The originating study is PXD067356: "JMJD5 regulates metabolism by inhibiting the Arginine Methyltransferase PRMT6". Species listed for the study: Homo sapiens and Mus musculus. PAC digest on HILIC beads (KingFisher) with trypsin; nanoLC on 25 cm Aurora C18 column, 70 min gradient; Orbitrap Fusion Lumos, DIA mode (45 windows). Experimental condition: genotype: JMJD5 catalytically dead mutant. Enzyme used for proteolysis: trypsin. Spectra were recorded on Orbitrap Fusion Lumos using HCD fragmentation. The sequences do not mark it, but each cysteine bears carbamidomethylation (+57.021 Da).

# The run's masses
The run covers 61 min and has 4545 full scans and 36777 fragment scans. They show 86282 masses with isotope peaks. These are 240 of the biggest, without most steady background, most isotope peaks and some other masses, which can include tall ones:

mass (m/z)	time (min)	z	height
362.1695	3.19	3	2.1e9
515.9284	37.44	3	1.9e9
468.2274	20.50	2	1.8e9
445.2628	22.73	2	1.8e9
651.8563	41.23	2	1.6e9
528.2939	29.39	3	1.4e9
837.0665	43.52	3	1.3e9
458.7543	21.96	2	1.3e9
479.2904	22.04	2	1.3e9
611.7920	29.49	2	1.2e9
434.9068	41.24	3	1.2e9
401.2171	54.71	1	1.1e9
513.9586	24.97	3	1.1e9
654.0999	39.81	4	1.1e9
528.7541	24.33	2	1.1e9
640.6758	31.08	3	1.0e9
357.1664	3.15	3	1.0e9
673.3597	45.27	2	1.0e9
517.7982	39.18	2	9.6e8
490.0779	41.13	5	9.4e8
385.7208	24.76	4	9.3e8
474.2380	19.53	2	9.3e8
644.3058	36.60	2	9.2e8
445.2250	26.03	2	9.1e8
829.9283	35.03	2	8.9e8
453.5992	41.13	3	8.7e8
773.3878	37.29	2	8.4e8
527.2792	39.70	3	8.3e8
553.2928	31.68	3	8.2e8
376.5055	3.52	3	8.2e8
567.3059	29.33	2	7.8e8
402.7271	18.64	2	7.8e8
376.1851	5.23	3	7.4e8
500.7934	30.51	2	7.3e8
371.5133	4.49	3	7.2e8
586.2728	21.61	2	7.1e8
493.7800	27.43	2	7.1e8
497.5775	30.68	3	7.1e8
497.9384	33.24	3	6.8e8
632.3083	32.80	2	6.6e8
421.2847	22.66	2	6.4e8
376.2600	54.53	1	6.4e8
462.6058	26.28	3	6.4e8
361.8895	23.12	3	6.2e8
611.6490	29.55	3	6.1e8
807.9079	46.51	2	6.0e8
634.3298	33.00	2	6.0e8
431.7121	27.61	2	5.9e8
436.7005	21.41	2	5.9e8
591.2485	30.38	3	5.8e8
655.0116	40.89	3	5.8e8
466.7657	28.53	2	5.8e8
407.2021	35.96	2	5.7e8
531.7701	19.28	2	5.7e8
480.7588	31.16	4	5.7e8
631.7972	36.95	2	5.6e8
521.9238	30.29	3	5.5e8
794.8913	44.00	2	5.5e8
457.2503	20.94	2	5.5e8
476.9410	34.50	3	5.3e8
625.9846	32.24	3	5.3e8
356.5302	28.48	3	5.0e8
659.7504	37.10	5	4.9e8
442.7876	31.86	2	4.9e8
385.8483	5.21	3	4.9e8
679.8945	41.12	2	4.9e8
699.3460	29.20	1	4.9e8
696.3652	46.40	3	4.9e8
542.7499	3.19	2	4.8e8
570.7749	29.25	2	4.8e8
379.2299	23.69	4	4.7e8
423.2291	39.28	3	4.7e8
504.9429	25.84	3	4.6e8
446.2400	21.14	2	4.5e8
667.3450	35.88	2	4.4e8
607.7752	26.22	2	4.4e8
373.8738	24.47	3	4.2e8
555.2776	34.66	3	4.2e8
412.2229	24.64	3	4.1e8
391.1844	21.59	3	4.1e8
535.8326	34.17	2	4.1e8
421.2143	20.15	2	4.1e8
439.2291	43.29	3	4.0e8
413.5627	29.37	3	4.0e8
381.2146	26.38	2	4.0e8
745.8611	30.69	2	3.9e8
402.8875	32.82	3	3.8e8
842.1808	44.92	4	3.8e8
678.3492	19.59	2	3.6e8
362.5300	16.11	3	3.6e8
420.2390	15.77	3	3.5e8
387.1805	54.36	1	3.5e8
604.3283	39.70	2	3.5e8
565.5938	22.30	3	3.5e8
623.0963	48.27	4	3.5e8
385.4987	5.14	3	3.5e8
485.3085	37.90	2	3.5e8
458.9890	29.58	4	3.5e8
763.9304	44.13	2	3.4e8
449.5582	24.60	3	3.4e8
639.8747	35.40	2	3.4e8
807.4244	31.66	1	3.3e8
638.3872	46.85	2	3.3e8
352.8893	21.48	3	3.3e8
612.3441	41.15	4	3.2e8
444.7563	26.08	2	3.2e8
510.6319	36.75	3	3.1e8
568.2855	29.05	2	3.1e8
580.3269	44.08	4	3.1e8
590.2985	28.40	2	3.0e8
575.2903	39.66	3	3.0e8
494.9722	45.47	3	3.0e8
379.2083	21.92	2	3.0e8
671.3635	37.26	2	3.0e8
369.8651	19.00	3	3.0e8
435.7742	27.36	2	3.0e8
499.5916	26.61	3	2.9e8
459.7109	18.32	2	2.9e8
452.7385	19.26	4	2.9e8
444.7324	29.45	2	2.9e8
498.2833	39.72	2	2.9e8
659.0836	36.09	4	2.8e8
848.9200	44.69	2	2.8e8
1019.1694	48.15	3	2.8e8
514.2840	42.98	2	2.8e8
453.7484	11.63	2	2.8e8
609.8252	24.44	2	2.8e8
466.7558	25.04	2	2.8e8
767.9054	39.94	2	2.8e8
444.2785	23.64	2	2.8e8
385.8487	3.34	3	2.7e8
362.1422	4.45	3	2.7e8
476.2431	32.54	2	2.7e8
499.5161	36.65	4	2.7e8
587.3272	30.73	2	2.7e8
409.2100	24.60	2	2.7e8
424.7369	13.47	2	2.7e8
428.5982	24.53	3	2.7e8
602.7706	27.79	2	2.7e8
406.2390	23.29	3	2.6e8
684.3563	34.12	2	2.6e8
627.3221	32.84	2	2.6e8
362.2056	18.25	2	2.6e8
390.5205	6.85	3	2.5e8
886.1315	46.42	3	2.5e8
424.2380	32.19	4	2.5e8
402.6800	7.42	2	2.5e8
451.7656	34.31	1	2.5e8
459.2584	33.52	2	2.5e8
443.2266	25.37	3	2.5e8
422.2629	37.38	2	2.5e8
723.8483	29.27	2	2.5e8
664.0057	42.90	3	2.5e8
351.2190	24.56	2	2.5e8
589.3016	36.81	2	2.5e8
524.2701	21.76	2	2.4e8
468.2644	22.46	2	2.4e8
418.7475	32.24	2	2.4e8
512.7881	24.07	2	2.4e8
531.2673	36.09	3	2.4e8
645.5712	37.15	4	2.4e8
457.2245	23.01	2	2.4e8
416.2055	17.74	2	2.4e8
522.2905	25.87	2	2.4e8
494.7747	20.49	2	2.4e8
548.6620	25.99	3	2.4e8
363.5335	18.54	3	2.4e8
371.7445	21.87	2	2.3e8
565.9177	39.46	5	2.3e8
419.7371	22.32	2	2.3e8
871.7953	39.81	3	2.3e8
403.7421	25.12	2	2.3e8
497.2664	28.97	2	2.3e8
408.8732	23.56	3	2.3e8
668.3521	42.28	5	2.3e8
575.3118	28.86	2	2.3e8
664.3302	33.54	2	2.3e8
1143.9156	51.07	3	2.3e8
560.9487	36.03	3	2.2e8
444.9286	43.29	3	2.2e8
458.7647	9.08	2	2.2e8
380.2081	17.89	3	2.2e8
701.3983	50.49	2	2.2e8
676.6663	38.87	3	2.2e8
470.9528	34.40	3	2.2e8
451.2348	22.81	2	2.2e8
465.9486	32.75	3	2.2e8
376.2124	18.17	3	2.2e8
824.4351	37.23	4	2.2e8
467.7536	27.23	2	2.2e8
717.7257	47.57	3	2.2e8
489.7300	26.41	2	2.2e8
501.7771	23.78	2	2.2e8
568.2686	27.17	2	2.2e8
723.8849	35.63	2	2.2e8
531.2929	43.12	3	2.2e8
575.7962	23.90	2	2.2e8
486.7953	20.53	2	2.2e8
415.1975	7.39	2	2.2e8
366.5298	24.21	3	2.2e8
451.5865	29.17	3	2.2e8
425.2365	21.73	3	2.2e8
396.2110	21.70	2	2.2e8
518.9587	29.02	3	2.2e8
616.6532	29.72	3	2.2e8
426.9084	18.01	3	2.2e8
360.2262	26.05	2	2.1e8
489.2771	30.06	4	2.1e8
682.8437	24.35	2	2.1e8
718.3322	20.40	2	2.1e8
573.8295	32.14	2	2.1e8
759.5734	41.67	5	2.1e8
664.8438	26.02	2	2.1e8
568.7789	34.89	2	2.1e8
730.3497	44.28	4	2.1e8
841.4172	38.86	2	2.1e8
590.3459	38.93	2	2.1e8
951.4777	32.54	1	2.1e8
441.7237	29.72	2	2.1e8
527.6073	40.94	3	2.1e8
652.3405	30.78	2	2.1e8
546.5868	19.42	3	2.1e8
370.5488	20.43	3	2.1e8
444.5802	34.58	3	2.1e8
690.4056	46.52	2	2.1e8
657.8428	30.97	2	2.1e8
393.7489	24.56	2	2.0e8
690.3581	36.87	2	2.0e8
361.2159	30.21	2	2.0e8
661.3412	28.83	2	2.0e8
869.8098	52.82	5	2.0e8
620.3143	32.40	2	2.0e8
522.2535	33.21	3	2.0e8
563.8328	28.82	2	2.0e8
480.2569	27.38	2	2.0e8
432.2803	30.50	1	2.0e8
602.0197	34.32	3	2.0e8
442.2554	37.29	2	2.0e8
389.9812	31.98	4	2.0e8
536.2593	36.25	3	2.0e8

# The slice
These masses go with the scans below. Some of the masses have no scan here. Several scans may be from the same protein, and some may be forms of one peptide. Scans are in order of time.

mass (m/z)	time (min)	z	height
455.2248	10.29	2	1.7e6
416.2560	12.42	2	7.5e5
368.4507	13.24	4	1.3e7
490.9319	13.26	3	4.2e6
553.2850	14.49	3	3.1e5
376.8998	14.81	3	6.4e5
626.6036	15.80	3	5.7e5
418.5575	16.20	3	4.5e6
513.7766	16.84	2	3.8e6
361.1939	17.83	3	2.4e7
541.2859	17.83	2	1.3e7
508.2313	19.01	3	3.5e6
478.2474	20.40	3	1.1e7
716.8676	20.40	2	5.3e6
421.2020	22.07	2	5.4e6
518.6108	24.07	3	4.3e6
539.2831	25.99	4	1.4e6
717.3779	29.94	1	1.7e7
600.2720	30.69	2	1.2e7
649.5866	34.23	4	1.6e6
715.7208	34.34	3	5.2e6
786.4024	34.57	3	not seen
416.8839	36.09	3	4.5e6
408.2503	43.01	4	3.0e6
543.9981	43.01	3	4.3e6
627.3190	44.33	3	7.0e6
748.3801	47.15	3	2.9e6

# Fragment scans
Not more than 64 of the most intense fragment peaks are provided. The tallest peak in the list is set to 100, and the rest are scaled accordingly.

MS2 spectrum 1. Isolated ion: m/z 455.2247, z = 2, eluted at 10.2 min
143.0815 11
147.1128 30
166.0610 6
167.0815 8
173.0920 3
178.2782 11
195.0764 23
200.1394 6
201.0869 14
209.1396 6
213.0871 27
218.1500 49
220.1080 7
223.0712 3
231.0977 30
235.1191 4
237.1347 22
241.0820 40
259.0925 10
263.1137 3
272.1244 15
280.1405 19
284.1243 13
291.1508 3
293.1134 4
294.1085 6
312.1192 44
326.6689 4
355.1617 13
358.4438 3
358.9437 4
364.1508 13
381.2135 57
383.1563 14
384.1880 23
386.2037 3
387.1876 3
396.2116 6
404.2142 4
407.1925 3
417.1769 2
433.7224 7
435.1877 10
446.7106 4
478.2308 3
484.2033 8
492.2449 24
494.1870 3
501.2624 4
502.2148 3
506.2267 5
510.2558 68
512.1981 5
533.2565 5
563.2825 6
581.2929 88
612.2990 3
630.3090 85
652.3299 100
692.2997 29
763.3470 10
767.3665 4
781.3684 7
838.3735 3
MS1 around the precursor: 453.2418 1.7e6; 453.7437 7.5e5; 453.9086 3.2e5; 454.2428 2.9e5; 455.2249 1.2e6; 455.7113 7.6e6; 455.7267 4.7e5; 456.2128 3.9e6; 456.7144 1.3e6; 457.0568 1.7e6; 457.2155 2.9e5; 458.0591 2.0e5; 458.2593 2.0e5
Ion assignments: 147.11 y1+ +K, 404.21 y3+ +QE, 533.26 y4+ +E, 630.31 y5+ +P, 767.37 y6+ +H, 384.19 y6++, 143.08 b1+ +[Carbamyl]-V, 280.14 b2+ +H, 386.20 y3-H2O+, 387.19 y3-NH3+, 612.30 y5-H2O+, 446.71 p-NH3++
Top hit: [Carbamyl]-VHPEQEK, probability 80% or another sequence or form, probability 20%
Source protein: Protein FAM83D (FAM83D, Q9H4H8) (or a close relative), if the peptide is right

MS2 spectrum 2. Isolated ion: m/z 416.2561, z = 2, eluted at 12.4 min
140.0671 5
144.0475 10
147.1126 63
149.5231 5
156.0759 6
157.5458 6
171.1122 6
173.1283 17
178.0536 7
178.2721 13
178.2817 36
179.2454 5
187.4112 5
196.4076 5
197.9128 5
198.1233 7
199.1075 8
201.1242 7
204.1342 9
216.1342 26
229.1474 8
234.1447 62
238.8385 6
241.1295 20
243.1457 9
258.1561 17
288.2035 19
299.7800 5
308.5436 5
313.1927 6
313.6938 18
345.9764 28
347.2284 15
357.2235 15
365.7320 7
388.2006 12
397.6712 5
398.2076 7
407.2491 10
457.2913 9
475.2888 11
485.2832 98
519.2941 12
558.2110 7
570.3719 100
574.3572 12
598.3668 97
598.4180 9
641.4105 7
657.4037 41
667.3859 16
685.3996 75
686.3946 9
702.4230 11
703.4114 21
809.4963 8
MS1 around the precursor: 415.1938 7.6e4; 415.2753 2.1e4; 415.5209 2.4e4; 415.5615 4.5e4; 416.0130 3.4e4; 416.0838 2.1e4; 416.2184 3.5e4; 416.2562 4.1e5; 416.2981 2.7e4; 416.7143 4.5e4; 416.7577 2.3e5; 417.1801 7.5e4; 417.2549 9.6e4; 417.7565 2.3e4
Ion assignments: 147.11 y1+ +K, 234.14 y2+ +S, 347.23 y3+ +L, 475.29 y4+ +Q, 574.36 y5+ +V, 365.73 y6++ +R, 258.16 b2+ +TR, 357.22 b3+ +V, 485.28 b4+ +Q, 243.15 b4++, 598.37 b5+ +L, 685.40 b6+ +S, 216.13 y2-H2O+, 241.13 b2-NH3+, 667.39 b6-H2O+, 457.29 a4+, 570.37 a5+, 657.40 a6+, 407.25 p-H2O++, 173.13 internal-LS-CO, 201.12 internal-LS
Top hit: TRVQLSK, probability 99%
Source protein: Uncharacterized protein KIAA1671 (KIAA1671, Q9BY89)

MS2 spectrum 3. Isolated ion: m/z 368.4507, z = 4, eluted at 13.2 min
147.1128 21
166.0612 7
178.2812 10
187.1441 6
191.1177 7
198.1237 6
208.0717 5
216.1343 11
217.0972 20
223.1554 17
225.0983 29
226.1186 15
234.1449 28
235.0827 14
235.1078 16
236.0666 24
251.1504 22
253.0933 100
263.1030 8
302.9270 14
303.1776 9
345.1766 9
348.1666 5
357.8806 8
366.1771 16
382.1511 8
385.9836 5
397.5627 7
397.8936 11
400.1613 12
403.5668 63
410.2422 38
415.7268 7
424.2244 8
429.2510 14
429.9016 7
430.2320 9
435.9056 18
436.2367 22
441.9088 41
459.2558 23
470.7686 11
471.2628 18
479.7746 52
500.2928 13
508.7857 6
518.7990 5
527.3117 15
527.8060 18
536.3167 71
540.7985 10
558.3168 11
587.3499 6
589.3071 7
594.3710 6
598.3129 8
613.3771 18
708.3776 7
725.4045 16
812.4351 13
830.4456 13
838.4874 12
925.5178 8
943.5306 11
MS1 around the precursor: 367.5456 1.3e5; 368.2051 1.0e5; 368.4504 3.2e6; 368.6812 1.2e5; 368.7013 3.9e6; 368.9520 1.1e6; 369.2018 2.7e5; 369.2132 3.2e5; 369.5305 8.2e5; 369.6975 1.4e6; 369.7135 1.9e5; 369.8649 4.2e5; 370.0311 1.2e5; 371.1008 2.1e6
Ion assignments: 147.11 y1+ +K, 234.14 y2+ +S, 459.26 y4+ +PQ, 587.35 y5+ +K, 429.25 y7++ +NR, 479.77 y8++ +T, 536.32 y9++ +L, 357.88 y9+++, 403.57 y10+++ +H, 302.93 y10++++, 441.91 y11+++ +D, 263.10 b2+ +FD, 400.16 b3+ +H, 216.13 y2-H2O+, 345.18 y3-NH3+, 470.77 y8-H2O++, 471.26 y8-NH3++, 527.31 y9-H2O++, 527.81 y9-NH3++, 382.15 b3-H2O+, 235.11 a2+, 198.12 internal-PQ-CO, 223.16 internal-HL-CO, 225.10 internal-DH-CO, 226.12 internal-PQ, 251.15 internal-HL, 253.09 internal-DH, 366.18 internal-DHL, 500.29 internal-TNRK, 303.18 y10++++ iso1
Top hit: FDHLTNRKPQSK, probability 99%
Source protein: Protein FAM83D (FAM83D, Q9H4H8)

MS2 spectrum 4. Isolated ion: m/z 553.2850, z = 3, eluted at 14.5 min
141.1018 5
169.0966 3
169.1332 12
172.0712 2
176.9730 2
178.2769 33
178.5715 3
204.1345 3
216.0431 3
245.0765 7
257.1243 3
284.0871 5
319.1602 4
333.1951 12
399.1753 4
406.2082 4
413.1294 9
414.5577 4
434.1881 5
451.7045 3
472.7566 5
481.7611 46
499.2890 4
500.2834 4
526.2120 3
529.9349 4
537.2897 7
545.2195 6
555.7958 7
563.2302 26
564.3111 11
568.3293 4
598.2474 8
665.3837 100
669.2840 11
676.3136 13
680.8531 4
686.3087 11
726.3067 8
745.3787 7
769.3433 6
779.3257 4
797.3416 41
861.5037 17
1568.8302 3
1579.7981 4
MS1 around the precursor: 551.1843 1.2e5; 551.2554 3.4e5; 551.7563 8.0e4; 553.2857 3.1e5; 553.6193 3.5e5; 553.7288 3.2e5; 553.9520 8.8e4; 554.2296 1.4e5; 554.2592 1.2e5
Ion assignments: 568.33 y5+, 665.38 y6+ +P, 333.20 y6++, 861.50 y8+ +PV, 680.85 y14++, 745.38 y15++ +E, 169.10 b2+ +AP, 598.25 b7+, 669.28 b8+ +A, 797.34 b9+ +Q, 779.33 b9-H2O+, 141.10 a2+, 769.34 a9+, 257.12 internal-GAQ
Top hit: APEGGEGAQPVPGHARK, probability 90%
Source protein: BCL-6 corepressor (BCOR, Q6W2J9)

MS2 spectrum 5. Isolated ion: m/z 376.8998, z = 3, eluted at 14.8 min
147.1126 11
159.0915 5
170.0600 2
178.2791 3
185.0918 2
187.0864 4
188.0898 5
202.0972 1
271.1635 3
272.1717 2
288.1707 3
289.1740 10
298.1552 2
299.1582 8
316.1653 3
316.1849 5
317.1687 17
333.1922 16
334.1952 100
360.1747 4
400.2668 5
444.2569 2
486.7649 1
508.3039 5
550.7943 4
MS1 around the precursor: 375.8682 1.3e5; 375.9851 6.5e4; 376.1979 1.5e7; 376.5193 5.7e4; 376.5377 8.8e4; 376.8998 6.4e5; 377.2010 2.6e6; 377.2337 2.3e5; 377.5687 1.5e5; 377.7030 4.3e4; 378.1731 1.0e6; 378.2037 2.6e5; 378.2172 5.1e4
Ion assignments: 147.11 y1+ +K, 400.27 y3+ +PR, 508.30 y9++
Top hit: LARLSSTPRK, probability 90%
Source protein: Protein FAM83D (FAM83D, Q9H4H8)

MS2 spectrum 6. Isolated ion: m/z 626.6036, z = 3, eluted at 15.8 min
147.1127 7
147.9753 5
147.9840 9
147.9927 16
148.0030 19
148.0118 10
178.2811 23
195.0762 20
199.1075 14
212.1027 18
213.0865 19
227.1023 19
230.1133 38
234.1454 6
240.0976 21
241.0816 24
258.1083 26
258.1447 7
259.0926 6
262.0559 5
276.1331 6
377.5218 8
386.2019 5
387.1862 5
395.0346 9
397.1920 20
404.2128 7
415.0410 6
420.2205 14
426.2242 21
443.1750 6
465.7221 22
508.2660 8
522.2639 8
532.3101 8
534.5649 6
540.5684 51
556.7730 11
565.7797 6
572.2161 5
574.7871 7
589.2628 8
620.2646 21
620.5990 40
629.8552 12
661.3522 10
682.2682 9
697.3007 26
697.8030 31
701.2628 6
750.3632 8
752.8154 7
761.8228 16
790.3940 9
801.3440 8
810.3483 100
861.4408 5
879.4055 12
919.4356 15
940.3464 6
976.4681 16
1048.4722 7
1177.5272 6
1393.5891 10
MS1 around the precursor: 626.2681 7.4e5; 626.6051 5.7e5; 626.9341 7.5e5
Ion assignments: nothing assigned
Top hit: not identified

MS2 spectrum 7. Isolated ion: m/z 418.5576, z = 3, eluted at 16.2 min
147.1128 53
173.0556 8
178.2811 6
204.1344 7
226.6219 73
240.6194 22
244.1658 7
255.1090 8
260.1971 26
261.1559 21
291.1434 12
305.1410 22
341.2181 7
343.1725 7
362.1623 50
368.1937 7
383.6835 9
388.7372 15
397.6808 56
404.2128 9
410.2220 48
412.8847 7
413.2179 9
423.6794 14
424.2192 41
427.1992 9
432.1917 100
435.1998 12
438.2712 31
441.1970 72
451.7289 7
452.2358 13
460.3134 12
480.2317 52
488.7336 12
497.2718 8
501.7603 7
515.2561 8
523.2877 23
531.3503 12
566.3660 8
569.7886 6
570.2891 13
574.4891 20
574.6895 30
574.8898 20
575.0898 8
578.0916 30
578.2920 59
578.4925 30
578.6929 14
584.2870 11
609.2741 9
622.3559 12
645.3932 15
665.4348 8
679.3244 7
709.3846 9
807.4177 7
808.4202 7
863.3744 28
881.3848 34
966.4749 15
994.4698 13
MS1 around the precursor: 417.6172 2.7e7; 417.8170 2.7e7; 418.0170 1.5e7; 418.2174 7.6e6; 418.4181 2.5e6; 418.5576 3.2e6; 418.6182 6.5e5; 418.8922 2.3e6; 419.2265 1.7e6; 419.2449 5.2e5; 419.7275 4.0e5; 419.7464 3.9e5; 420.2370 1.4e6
Ion assignments: 147.11 y1+ +K, 260.20 y2+ +L, 460.31 y4+ +SI, 531.35 y5+ +A, 645.39 y6+ +N, 343.17 b3+ +GRE, 480.23 b4+ +H, 240.62 b4++, 609.27 b5+ +E, 305.14 b5++, 362.16 b6++ +N, 397.68 b7++ +A, 881.38 b8+ +S, 441.20 b8++, 994.47 b9+ +I, 863.37 b8-H2O+, 432.19 b8-H2O++, 488.73 b9-H2O++, 452.24 a4+, 966.47 a9+, 412.88 p-NH3+++, 413.22 p-NH3+++ iso1
Top hit: GREHENASILK, probability 99%
Source protein: Uncharacterized protein KIAA1671 (KIAA1671, Q9BY89)

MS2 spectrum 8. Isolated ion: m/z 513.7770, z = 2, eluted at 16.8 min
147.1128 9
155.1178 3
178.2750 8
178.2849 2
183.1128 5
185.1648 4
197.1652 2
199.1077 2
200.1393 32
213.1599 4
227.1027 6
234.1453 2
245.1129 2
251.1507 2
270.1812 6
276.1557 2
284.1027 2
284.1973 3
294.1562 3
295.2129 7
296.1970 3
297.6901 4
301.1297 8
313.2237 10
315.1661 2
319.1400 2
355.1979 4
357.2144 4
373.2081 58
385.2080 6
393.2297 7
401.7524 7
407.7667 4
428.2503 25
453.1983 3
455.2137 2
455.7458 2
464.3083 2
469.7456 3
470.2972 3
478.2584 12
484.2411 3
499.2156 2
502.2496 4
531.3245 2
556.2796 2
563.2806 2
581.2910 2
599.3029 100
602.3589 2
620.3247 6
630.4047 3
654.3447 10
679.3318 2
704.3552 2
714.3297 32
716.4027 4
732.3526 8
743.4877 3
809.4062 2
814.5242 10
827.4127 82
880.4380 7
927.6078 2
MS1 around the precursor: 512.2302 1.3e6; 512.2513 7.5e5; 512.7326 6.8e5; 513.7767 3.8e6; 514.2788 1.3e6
Ion assignments: 147.11 y1+ +K, 276.16 y2+ +E, 373.21 y3+ +P, 502.25 y4+ +E, 599.30 y5+ +P, 714.33 y6+ +D, 827.41 y7+ +L, 478.26 y8++ +K, 200.14 b2+ +AK, 313.22 b3+ +L, 428.25 b4+ +D, 654.34 b6+ +PE, 880.44 b8+ +PE, 355.20 y3-H2O+, 484.24 y4-H2O+, 581.29 y5-H2O+, 809.41 y7-H2O+, 469.75 y8-NH3++, 183.11 b2-NH3+, 295.21 b3-H2O+, 296.20 b3-NH3+, 199.11 internal-PE-CO, 227.10 internal-PE, 357.21 internal-KLD, 453.20 internal-PEPE, 455.21 internal-LDPE
Top hit: AKLDPEPEK, probability 99%
Source protein: Uncharacterized protein KIAA1671 (KIAA1671, Q9BY89)

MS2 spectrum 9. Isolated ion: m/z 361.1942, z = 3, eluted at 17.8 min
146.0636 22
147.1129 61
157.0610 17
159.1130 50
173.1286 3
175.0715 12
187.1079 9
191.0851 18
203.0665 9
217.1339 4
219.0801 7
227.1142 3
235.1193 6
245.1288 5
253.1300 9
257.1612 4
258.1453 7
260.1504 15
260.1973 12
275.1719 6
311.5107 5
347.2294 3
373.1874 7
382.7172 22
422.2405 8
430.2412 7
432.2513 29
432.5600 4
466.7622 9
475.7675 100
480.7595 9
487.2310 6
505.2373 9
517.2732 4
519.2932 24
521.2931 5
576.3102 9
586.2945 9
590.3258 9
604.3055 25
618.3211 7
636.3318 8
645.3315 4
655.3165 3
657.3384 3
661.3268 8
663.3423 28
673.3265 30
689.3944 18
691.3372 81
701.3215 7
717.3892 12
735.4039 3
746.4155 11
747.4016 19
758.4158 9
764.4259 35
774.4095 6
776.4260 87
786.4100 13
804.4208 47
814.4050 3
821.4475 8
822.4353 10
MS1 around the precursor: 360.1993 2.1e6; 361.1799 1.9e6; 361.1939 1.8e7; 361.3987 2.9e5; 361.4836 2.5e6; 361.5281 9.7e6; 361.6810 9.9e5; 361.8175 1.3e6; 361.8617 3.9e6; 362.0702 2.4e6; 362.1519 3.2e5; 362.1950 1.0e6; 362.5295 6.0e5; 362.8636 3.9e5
Ion assignments: 147.11 y1+ +K, 260.20 y2+ +L, 347.23 y3+ +S, 521.29 y5+ +SS, 764.43 y7+ +SR, 382.72 y7++, 432.25 y8++ +V, 475.77 y9++ +S, 219.08 b2+ +MS, 746.42 y7-H2O+, 747.40 y7-NH3+, 466.76 y9-H2O++, 191.09 a2+, 430.24 internal-SVSR
Top hit: MSVSRSSSLK, probability 99%
Source protein: Protein FAM83D (FAM83D, Q9H4H8)

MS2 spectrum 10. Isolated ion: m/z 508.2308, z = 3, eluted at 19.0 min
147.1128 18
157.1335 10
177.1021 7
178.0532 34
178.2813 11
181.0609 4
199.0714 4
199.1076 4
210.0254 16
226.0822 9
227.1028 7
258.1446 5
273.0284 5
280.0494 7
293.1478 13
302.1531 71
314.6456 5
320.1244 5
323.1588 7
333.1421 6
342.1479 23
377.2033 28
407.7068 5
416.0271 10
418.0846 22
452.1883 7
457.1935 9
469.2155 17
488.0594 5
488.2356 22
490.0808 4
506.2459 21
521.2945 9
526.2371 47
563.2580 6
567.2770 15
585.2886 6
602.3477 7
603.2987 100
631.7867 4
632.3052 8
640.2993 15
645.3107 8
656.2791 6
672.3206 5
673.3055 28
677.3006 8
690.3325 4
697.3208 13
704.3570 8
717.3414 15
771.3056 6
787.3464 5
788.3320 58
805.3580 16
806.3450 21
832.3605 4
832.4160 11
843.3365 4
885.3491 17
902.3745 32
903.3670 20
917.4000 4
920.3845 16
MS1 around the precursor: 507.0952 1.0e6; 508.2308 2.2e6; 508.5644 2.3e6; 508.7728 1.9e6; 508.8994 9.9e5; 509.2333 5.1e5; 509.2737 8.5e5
Ion assignments: 147.11 y1+ +K, 377.20 y3+ +TE, 506.25 y4+ +E, 603.30 y5+ +P, 302.15 y5++, 717.34 y6+ +N, 832.36 y7+ +D, 640.30 y11++, 697.32 y12++ +N, 806.35 b7+, 920.38 b8+ +N, 258.14 y2-H2O+, 488.24 y4-H2O+, 585.29 y5-H2O+, 293.15 y5-H2O++, 631.79 y11-NH3++, 226.08 b2-H2O+, 469.22 b4-H2O+, 526.24 b5-H2O+, 673.31 b6-H2O+, 788.33 b7-H2O+, 902.37 b8-H2O+, 903.37 b8-NH3+, 452.19 b8-NH3++, 199.11 internal-PE-CO, 227.10 internal-PE, 320.12 internal-GFD, 457.19 internal-PETE
Top hit: ENSRGFDNPETEK, probability 99%
Source protein: Uncharacterized protein KIAA1671 (KIAA1671, Q9BY89)

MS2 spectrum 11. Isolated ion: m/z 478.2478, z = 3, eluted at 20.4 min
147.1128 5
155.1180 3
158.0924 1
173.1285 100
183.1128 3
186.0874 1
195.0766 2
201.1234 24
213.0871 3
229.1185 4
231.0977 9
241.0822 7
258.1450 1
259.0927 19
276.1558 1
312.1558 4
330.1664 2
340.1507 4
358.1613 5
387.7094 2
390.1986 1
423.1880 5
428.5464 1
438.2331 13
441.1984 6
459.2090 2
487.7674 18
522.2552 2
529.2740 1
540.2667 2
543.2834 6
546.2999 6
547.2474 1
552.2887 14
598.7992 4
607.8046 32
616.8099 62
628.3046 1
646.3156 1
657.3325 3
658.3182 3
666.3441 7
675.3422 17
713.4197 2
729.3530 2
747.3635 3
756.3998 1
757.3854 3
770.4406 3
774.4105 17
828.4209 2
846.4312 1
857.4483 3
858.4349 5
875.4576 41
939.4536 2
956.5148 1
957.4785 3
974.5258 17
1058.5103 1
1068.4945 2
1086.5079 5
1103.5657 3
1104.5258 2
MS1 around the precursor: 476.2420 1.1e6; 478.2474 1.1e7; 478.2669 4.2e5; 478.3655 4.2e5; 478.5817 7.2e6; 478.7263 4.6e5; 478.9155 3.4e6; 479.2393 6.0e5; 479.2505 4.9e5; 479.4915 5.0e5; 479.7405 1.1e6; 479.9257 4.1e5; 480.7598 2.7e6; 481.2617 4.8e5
Ion assignments: 147.11 y1+ +K, 276.16 y2+ +E, 390.20 y3+ +N, 546.30 y4+ +R, 675.34 y5+ +E, 774.41 y6+ +V, 387.71 y6++, 875.46 y7+ +T, 438.23 y7++, 974.53 y8+ +V, 487.77 y8++, 1103.57 y9+ +E, 552.29 y9++, 616.81 y10++ +E, 666.34 y11++ +V, 201.12 b2+ +TV, 330.17 b3+ +E, 459.21 b4+ +E, 258.15 y2-H2O+, 529.27 y4-NH3+, 657.33 y5-H2O+, 658.32 y5-NH3+, 756.40 y6-H2O+, 757.39 y6-NH3+, 857.45 y7-H2O+, 858.43 y7-NH3+, 956.51 y8-H2O+, 543.28 y9-H2O++, 607.80 y10-H2O++, 183.11 b2-H2O+, 312.16 b3-H2O+, 441.20 b4-H2O+, 540.27 b5-H2O+, 173.13 a2+, 229.12 internal-VE, 231.10 internal-EE-CO, 241.08 internal-EE-H2O, 259.09 internal-EE, 340.15 internal-VEE-H2O, 358.16 internal-VEE
Top hit: TVEEVTVERNEK, probability 99%
Source protein: Tight junction protein 1 (TJP1, Q07157)

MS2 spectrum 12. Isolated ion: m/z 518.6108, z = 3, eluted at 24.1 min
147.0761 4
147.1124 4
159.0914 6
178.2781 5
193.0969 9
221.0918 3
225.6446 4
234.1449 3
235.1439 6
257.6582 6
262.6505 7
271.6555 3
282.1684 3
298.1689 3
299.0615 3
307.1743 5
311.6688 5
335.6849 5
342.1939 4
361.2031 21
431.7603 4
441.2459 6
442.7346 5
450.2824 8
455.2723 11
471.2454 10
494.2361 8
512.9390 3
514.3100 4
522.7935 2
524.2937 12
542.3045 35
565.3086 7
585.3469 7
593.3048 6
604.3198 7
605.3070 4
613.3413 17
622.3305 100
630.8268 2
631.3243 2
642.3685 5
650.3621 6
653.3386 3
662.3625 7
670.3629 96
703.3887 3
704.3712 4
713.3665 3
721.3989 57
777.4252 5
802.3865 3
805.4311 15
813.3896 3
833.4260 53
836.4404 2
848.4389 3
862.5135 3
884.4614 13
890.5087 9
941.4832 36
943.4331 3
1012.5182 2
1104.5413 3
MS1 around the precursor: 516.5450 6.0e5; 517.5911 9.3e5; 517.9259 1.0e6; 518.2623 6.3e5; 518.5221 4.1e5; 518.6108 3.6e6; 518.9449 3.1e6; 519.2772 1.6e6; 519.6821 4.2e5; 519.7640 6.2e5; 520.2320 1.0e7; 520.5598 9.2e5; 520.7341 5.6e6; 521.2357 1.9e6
Ion assignments: 147.11 y1+ +K, 450.28 y3+ +RF, 225.64 y3++, 565.31 y4+ +D, 622.33 y5+ +G, 311.67 y5++, 721.40 y6+ +V, 361.20 y6++, 884.46 y7+ +Y, 442.73 y7++, 941.48 y8+ +G, 471.25 y8++, 1012.52 y9+ +A, 455.27 b4+, 542.30 b5+ +S, 271.66 b5++, 613.34 b6+ +A, 307.17 b6++, 670.36 b7+ +G, 335.68 b7++, 833.43 b8+ +Y, 1104.54 b11+ +VGD, 630.83 b12++ +R, 604.32 y5-H2O+, 605.31 y5-NH3+, 703.39 y6-H2O+, 524.29 b5-H2O+, 262.65 b5-H2O++, 298.17 b6-H2O++, 653.34 b7-NH3+, 514.31 a5+, 585.35 a6+, 642.37 a7+, 805.43 a8+, 512.94 p-NH3+++, 193.10 internal-GY-CO, 221.09 internal-GY, 631.32 b12++ iso1
Top hit: RIANSAGYVGDRFK, probability 99%
Source protein: BCL-6 corepressor (BCOR, Q6W2J9)

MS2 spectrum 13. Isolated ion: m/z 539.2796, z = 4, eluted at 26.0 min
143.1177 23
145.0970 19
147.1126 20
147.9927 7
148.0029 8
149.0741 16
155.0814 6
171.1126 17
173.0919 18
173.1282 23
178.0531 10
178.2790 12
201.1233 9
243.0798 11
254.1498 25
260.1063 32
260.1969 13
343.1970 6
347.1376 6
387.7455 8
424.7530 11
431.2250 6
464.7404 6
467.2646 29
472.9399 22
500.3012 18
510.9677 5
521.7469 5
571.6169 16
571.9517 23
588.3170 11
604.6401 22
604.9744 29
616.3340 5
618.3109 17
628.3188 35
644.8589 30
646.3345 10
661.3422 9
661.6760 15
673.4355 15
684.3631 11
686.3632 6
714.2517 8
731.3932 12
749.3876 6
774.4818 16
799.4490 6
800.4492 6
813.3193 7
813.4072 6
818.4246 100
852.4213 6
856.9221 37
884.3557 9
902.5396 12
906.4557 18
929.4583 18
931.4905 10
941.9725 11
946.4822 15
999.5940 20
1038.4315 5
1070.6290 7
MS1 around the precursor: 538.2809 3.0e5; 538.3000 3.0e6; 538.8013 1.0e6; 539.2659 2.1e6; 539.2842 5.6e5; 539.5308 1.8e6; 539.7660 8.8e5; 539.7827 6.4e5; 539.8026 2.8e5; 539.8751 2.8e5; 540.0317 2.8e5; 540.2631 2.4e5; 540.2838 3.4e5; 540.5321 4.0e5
Ion assignments: 147.11 y1+ +K, 260.20 y2+ +I, 673.44 y6+, 774.48 y7+ +T, 387.75 y7++, 902.54 y9+ +GA, 999.59 y10+ +P, 500.30 y10++, 1070.63 y11+ +A, 684.36 y13++ +HC, 813.41 y15++ +EE, 856.92 y16++ +S, 571.62 y16+++, 906.46 y17++ +V, 604.64 y17+++, 941.97 y18++ +A, 628.32 y18+++, 661.34 y19+++ +V, 173.09 b2+ +AT, 343.20 b4+ +VA, 155.08 b2-H2O+, 254.15 b3-H2O+, 145.10 a2+, 571.95 y16+++ iso1, 604.97 y17+++ iso1, 661.68 y19+++ iso1
Top hit: ATVAVSEEHCAPGATSVRAIK, probability 99%
Source protein: Uncharacterized protein KIAA1671 (KIAA1671, Q9BY89)
Likely also present: MQSINEDLK [z=2] - 260.11 b2+, 347.14 b3+, 618.31 y5+, 731.39 y6+, 818.42 y7+, 946.48 y8+

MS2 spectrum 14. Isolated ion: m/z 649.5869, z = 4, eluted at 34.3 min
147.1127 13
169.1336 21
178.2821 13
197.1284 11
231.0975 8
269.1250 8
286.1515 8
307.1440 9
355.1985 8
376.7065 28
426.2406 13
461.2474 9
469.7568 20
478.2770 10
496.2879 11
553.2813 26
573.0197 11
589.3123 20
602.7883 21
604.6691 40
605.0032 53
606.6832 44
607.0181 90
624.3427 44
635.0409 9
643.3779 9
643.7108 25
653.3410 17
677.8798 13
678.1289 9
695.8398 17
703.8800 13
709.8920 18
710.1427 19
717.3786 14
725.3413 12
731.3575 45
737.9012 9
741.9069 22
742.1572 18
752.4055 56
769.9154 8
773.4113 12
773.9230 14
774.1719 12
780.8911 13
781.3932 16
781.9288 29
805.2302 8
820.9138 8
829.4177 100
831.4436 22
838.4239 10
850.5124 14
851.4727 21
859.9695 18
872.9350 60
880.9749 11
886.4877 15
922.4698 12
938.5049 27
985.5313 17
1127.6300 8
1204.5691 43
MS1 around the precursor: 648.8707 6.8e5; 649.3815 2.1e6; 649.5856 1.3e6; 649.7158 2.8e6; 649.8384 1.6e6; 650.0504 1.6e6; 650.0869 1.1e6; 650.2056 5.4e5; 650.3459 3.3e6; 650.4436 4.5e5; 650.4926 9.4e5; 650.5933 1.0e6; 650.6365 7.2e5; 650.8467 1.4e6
Ion assignments: 147.11 y1+ +K, 307.14 y2+ +C, 1204.57 y9+, 602.79 y9++, 695.84 y11++ +SV, 731.36 y12++ +A, 780.89 y13++ +V, 829.42 y14++ +P, 553.28 y14+++, 872.94 y15++ +S, 922.47 y16++ +V, 286.15 b2+ +ER, 496.29 b4+ +PL, 624.34 b5+ +Q, 752.41 b6+ +Q, 376.71 b6++, 851.47 b7+ +V, 426.24 b7++, 938.50 b8+ +S, 469.76 b8++, 269.13 b2-NH3+, 478.28 b4-H2O+, 461.25 b8-NH3++, 169.13 internal-PV-CO, 197.13 internal-PV, 355.20 internal-SPVA, 781.39 y13++ iso1
Top hit: ERPLQQVSPVASVPWRSHSFCK, probability 99%
Source protein: Uncharacterized protein KIAA1671 (KIAA1671, Q9BY89)

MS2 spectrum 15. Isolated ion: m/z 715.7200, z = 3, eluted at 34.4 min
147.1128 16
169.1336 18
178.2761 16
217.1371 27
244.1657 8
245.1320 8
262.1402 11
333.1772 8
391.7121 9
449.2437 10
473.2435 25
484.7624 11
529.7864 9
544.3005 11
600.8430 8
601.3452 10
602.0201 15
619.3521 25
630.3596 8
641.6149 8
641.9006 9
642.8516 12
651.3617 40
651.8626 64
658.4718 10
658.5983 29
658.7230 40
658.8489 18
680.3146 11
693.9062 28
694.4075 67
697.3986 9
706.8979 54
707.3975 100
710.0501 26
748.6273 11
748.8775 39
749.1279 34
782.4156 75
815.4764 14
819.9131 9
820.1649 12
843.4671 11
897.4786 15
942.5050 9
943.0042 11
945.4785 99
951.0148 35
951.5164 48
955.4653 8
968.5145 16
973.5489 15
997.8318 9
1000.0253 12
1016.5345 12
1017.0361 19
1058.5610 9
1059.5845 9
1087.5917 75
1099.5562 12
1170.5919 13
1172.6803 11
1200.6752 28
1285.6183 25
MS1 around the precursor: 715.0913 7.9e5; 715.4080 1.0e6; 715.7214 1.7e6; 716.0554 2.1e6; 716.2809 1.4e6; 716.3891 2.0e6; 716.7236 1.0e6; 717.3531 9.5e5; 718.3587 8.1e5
Ion assignments: 147.11 y1+ +K, 619.35 y6+, 782.42 y7+ +Y, 391.71 y7++, 945.48 y8+ +Y, 473.24 y8++, 1058.56 y9+ +I, 529.79 y9++, 951.01 y17++, 1016.53 y18++ +M, 245.13 b2+ +LM, 601.35 b5+ +TVR, 815.48 b7+ +TI, 973.55 b9+ +TG, 1087.59 b10+ +N, 544.30 b10++, 1200.68 b11+ +I, 600.84 b11++, 1000.03 b18++, 942.51 y17-NH3++, 217.14 a2+, 1172.68 a11+, 710.05 p-NH3+++, 943.00 y17-NH3++ iso1, 951.52 y17++ iso1, 1017.04 y18++ iso1
Top hit: LMTVRTITGNIYYARSGTK, probability 99%
Source protein: Protein FAM83D (FAM83D, Q9H4H8)

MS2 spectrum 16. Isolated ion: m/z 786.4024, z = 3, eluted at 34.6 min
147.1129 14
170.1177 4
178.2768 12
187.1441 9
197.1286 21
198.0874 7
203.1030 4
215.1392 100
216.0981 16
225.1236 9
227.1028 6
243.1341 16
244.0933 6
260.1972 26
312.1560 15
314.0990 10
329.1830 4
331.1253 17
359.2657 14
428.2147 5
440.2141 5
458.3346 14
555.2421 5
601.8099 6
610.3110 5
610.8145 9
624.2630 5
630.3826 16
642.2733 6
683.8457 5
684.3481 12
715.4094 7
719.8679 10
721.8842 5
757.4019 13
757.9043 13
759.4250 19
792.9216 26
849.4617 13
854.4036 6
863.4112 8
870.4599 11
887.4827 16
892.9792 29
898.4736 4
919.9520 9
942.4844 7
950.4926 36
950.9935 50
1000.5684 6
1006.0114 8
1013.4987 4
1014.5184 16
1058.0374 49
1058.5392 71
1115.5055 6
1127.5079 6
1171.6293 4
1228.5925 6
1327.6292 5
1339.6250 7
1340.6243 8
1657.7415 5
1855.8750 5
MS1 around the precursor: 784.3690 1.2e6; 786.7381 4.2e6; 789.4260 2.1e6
Ion assignments: 147.11 y1+ +K, 260.20 y2+ +L, 359.27 y3+ +V, 458.33 y4+ +V, 630.38 y6+ +GD, 759.43 y7+ +E, 887.48 y8+ +Q, 1000.57 y9+ +I, 1171.63 y11+ +GN, 721.88 y13++ +RD, 757.40 y14++ +A, 792.92 y15++ +A, 849.46 y16++ +L, 892.98 y17++ +S, 950.49 y18++ +D, 1014.52 y19++ +Q, 1058.04 y20++ +S, 243.13 b2+ +EI, 870.46 y8-NH3+, 1006.01 y19-NH3++, 225.12 b2-H2O+, 312.16 b3-H2O+, 440.21 b4-H2O+, 555.24 b5-H2O+, 642.27 b6-H2O+, 1339.63 b13-H2O+, 215.14 a2+, 198.09 internal-SQ-H2O, 216.10 internal-SQ, 244.09 internal-QD, 329.18 internal-ISQ, 331.13 internal-SQD, 428.21 internal-IQEG, 757.90 y14++ iso1, 950.99 y18++ iso1, 1058.54 y20++ iso1, 1340.62 b13-H2O+ iso1
Top hit: EISQDSLAARDGNIQEGDVVLK, probability 99%
Source protein: Tight junction protein 1 (TJP1, Q07157)

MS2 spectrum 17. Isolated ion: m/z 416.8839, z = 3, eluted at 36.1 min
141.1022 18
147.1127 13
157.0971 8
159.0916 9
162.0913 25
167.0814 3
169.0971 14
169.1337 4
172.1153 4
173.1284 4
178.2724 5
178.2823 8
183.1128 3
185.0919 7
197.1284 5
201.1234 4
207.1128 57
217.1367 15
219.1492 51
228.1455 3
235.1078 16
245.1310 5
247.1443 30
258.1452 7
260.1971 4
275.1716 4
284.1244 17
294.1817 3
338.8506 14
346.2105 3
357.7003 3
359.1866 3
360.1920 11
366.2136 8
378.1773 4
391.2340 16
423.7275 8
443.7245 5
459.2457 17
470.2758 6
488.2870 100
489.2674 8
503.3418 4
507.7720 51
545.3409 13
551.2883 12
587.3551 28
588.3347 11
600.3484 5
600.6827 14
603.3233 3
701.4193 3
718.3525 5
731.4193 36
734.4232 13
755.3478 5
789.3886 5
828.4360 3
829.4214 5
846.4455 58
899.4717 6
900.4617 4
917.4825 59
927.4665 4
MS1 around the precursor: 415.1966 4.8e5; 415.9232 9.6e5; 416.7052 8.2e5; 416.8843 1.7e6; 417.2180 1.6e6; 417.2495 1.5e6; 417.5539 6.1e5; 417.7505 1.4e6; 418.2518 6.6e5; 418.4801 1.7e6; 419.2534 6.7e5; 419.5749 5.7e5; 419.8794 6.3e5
Ion assignments: 147.11 y1+ +K, 260.20 y2+ +L, 545.34 y4+ +ER, 731.42 y5+ +W, 366.21 y5++, 846.45 y6+ +D, 423.73 y6++, 917.48 y7+ +A, 459.25 y7++, 507.77 y8++ +P, 338.85 y8+++, 551.29 y9++ +S, 235.11 b2+ +FS, 357.70 y5-NH3++, 828.44 y6-H2O+, 829.42 y6-NH3+, 899.47 y7-H2O+, 900.46 y7-NH3+, 207.11 a2+, 141.10 internal-PA-CO, 157.10 internal-SP-CO, 167.08 internal-SP-H2O, 169.10 internal-PA, 185.09 internal-SP, 284.12 internal-PAD, 755.35 internal-PADWER, 159.09 immonium W
Top hit: FSPADWERLK, probability 99%
Source protein: BCL-6 corepressor (BCOR, Q6W2J9)

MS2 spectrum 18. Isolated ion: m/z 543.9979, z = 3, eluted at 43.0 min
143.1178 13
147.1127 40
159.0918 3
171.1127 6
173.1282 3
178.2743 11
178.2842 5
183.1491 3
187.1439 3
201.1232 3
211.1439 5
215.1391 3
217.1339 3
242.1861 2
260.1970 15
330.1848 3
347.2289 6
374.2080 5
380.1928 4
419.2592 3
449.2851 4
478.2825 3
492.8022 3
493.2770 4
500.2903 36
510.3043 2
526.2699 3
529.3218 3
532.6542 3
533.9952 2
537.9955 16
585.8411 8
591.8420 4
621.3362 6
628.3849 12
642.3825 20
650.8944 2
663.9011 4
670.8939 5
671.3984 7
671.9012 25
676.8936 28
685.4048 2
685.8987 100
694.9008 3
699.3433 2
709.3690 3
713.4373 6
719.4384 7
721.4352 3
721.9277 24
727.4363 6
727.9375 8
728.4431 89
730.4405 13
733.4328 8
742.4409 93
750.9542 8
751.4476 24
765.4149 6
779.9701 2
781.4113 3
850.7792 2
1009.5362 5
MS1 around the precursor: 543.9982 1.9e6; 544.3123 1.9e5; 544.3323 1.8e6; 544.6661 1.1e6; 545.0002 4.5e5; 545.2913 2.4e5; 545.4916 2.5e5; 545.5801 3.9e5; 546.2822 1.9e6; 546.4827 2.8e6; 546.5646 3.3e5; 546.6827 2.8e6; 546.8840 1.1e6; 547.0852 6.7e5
Ion assignments: 147.11 y1+ +K, 260.20 y2+ +L, 347.23 y3+ +S, 730.44 y12++, 779.97 y13++ +V, 171.11 b2+ +AV, 449.29 b8++, 492.80 b9++ +S, 585.84 b10++ +W, 642.38 b11++ +L, 685.90 b12++ +S, 742.44 b13++ +L, 242.19 y2-H2O+, 671.40 y11-NH3++, 721.44 y12-H2O++, 721.93 y12-NH3++, 676.89 b12-H2O++, 143.12 a2+, 538.00 p-H2O+++, 173.13 internal-VT-CO, 187.14 internal-TL-CO, 201.12 internal-VT, 215.14 internal-TL, 500.29 internal-WLSL, 159.09 immonium W
Top hit: AVTLRSLRSWLSLK, probability 99%
Source protein: Uncharacterized protein KIAA1671 (KIAA1671, Q9BY89)

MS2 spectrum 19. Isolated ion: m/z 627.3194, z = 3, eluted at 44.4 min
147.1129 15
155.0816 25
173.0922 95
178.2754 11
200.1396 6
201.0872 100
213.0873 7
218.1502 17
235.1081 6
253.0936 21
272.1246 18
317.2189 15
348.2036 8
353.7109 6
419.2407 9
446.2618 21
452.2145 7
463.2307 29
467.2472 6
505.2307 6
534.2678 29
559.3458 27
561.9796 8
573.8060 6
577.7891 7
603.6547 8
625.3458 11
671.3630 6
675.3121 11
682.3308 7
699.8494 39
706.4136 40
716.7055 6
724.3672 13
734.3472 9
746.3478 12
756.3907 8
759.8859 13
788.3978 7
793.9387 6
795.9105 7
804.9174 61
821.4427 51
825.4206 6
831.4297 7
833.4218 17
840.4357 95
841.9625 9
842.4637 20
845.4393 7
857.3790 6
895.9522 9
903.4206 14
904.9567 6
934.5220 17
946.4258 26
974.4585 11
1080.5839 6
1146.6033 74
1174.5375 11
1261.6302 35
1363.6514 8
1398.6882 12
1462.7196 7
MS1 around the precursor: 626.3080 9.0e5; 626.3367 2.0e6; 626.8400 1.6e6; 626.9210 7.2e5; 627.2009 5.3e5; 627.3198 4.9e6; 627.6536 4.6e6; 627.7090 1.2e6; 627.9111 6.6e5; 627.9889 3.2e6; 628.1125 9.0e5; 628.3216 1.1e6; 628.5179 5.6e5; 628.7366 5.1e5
Ion assignments: 147.11 y1+ +K, 218.15 y2+ +A, 317.22 y3+ +V, 446.26 y4+ +E, 559.35 y5+ +L, 706.41 y6+ +F, 353.71 y6++, 821.44 y7+ +D, 934.52 y8+ +L, 1146.60 y10+ +PD, 573.81 y10++, 1261.63 y11+ +D, 1398.69 y12+ +H, 699.85 y12++, 756.39 y13++ +L, 804.92 y14++ +P, 840.44 y15++ +A, 904.96 y16++ +E, 201.09 b2+ +AE, 272.12 b3+ +A, 734.35 b7+, 946.43 b9+ +PD, 1174.54 b11+ +LD, 200.14 y2-H2O+, 795.91 y14-H2O++, 831.43 y15-H2O++, 895.95 y16-H2O++, 173.09 a2+, 213.09 internal-DP, 253.09 internal-HD, 348.20 internal-PLH, 419.24 internal-APLH, 463.23 internal-PLHD, 505.23 internal-DFLE, 675.31 internal-PLHDPD
Top hit: AEAPLHDPDLDFLEVAK, probability 99%
Source protein: Uncharacterized protein KIAA1671 (KIAA1671, Q9BY89)

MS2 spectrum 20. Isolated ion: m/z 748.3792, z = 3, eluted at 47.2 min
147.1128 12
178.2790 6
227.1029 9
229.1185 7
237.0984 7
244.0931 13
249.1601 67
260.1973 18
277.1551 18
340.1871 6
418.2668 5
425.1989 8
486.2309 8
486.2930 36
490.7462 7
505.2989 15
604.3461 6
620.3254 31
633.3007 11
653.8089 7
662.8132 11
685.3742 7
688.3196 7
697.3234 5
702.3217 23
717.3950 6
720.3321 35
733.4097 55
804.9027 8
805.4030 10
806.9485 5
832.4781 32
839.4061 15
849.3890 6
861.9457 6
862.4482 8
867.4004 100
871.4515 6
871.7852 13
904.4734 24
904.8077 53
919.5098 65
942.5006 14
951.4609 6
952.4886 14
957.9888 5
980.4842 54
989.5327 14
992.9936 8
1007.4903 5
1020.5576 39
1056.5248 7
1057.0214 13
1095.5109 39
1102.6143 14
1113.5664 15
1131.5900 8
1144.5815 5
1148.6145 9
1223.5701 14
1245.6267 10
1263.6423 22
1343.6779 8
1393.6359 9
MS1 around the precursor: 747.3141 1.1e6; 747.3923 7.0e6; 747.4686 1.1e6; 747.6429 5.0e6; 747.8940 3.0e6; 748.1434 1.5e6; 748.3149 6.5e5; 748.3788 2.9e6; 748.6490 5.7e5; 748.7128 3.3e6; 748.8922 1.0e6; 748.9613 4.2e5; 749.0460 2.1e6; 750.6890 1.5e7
Ion assignments: 147.11 y1+ +K, 260.20 y2+ +L, 418.27 y4+ +SA, 505.30 y5+ +S, 620.33 y6+ +D, 733.41 y7+ +L, 832.48 y8+ +V, 919.51 y9+ +S, 1020.56 y10+ +T, 1148.61 y11+ +Q, 1263.64 y12+ +D, 486.23 b4+, 633.30 b5+ +F, 720.33 b6+ +S, 867.40 b7+ +F, 980.48 b8+ +I, 490.75 b8++, 1095.51 b9+ +D, 1223.57 b10+ +Q, 662.81 b11++ +T, 1131.59 y11-NH3+, 1245.63 y12-H2O+, 702.32 b6-H2O+, 849.39 b7-H2O+, 425.20 b7-H2O++, 653.81 b11-H2O++, 1393.64 b12-H2O+, 697.32 b12-H2O++, 839.41 a7+, 952.49 a8+, 229.12 internal-ID, 244.09 internal-DQ
Top hit: RVDDFSFIDQTSVLDSSALK, probability 99%
Source protein: Uncharacterized protein KIAA1671 (KIAA1671, Q9BY89)

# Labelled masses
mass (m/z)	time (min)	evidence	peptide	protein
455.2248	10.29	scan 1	[Carbamyl]-VHPEQEK (uncertain)	FAM83D (or a close relative), if the peptide is right
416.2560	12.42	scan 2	TRVQLSK	KIAA1671
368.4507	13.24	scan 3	FDHLTNRKPQSK	FAM83D
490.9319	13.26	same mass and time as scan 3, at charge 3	FDHLTNRKPQSK	FAM83D
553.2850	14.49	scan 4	APEGGEGAQPVPGHARK	BCOR
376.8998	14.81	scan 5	LARLSSTPRK	FAM83D
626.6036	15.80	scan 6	unassigned	-
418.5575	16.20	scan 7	GREHENASILK	KIAA1671
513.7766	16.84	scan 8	AKLDPEPEK	KIAA1671
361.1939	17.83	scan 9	MSVSRSSSLK	FAM83D
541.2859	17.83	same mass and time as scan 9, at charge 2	MSVSRSSSLK	FAM83D
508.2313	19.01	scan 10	ENSRGFDNPETEK	KIAA1671
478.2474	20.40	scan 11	TVEEVTVERNEK	TJP1
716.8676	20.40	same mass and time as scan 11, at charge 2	TVEEVTVERNEK	TJP1
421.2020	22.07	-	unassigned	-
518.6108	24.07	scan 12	RIANSAGYVGDRFK	BCOR
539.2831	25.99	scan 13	ATVAVSEEHCAPGATSVRAIK	KIAA1671
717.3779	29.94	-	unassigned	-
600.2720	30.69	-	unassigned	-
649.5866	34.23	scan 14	ERPLQQVSPVASVPWRSHSFCK	KIAA1671
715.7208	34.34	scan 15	LMTVRTITGNIYYARSGTK	FAM83D
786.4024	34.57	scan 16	EISQDSLAARDGNIQEGDVVLK	TJP1
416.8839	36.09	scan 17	FSPADWERLK	BCOR
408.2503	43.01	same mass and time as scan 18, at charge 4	AVTLRSLRSWLSLK	KIAA1671
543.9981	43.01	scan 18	AVTLRSLRSWLSLK	KIAA1671
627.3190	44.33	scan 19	AEAPLHDPDLDFLEVAK	KIAA1671
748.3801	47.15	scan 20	RVDDFSFIDQTSVLDSSALK	KIAA1671

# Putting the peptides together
- Scans 2, 7, 8, 10, 13, 14, 18, 19 and 20: 9 peptides of Uncharacterized protein KIAA1671 (KIAA1671, Q9BY89). These scans cover residues 333-349, 390-398, 671-683, 756-769, 833-853, 1091-1101, 1481-1502 and 1625-1651 of its 1806 residues.
- Scans 3, 5, 9 and 15: 4 peptides of Protein FAM83D (FAM83D, Q9H4H8). These scans cover residues 218-236, 311-322, 334-343 and 467-476 of its 585 residues. Scan 1 may belong here too.
- Scans 4, 12 and 17: 3 peptides of BCL-6 corepressor (BCOR, Q6W2J9). These scans cover residues 396-412, 965-978 and 1046-1055 of its 1755 residues.
- Scans 11 and 16: 2 peptides of Tight junction protein 1 (TJP1, Q07157). These scans cover residues 210-231 and 366-377 of its 1748 residues.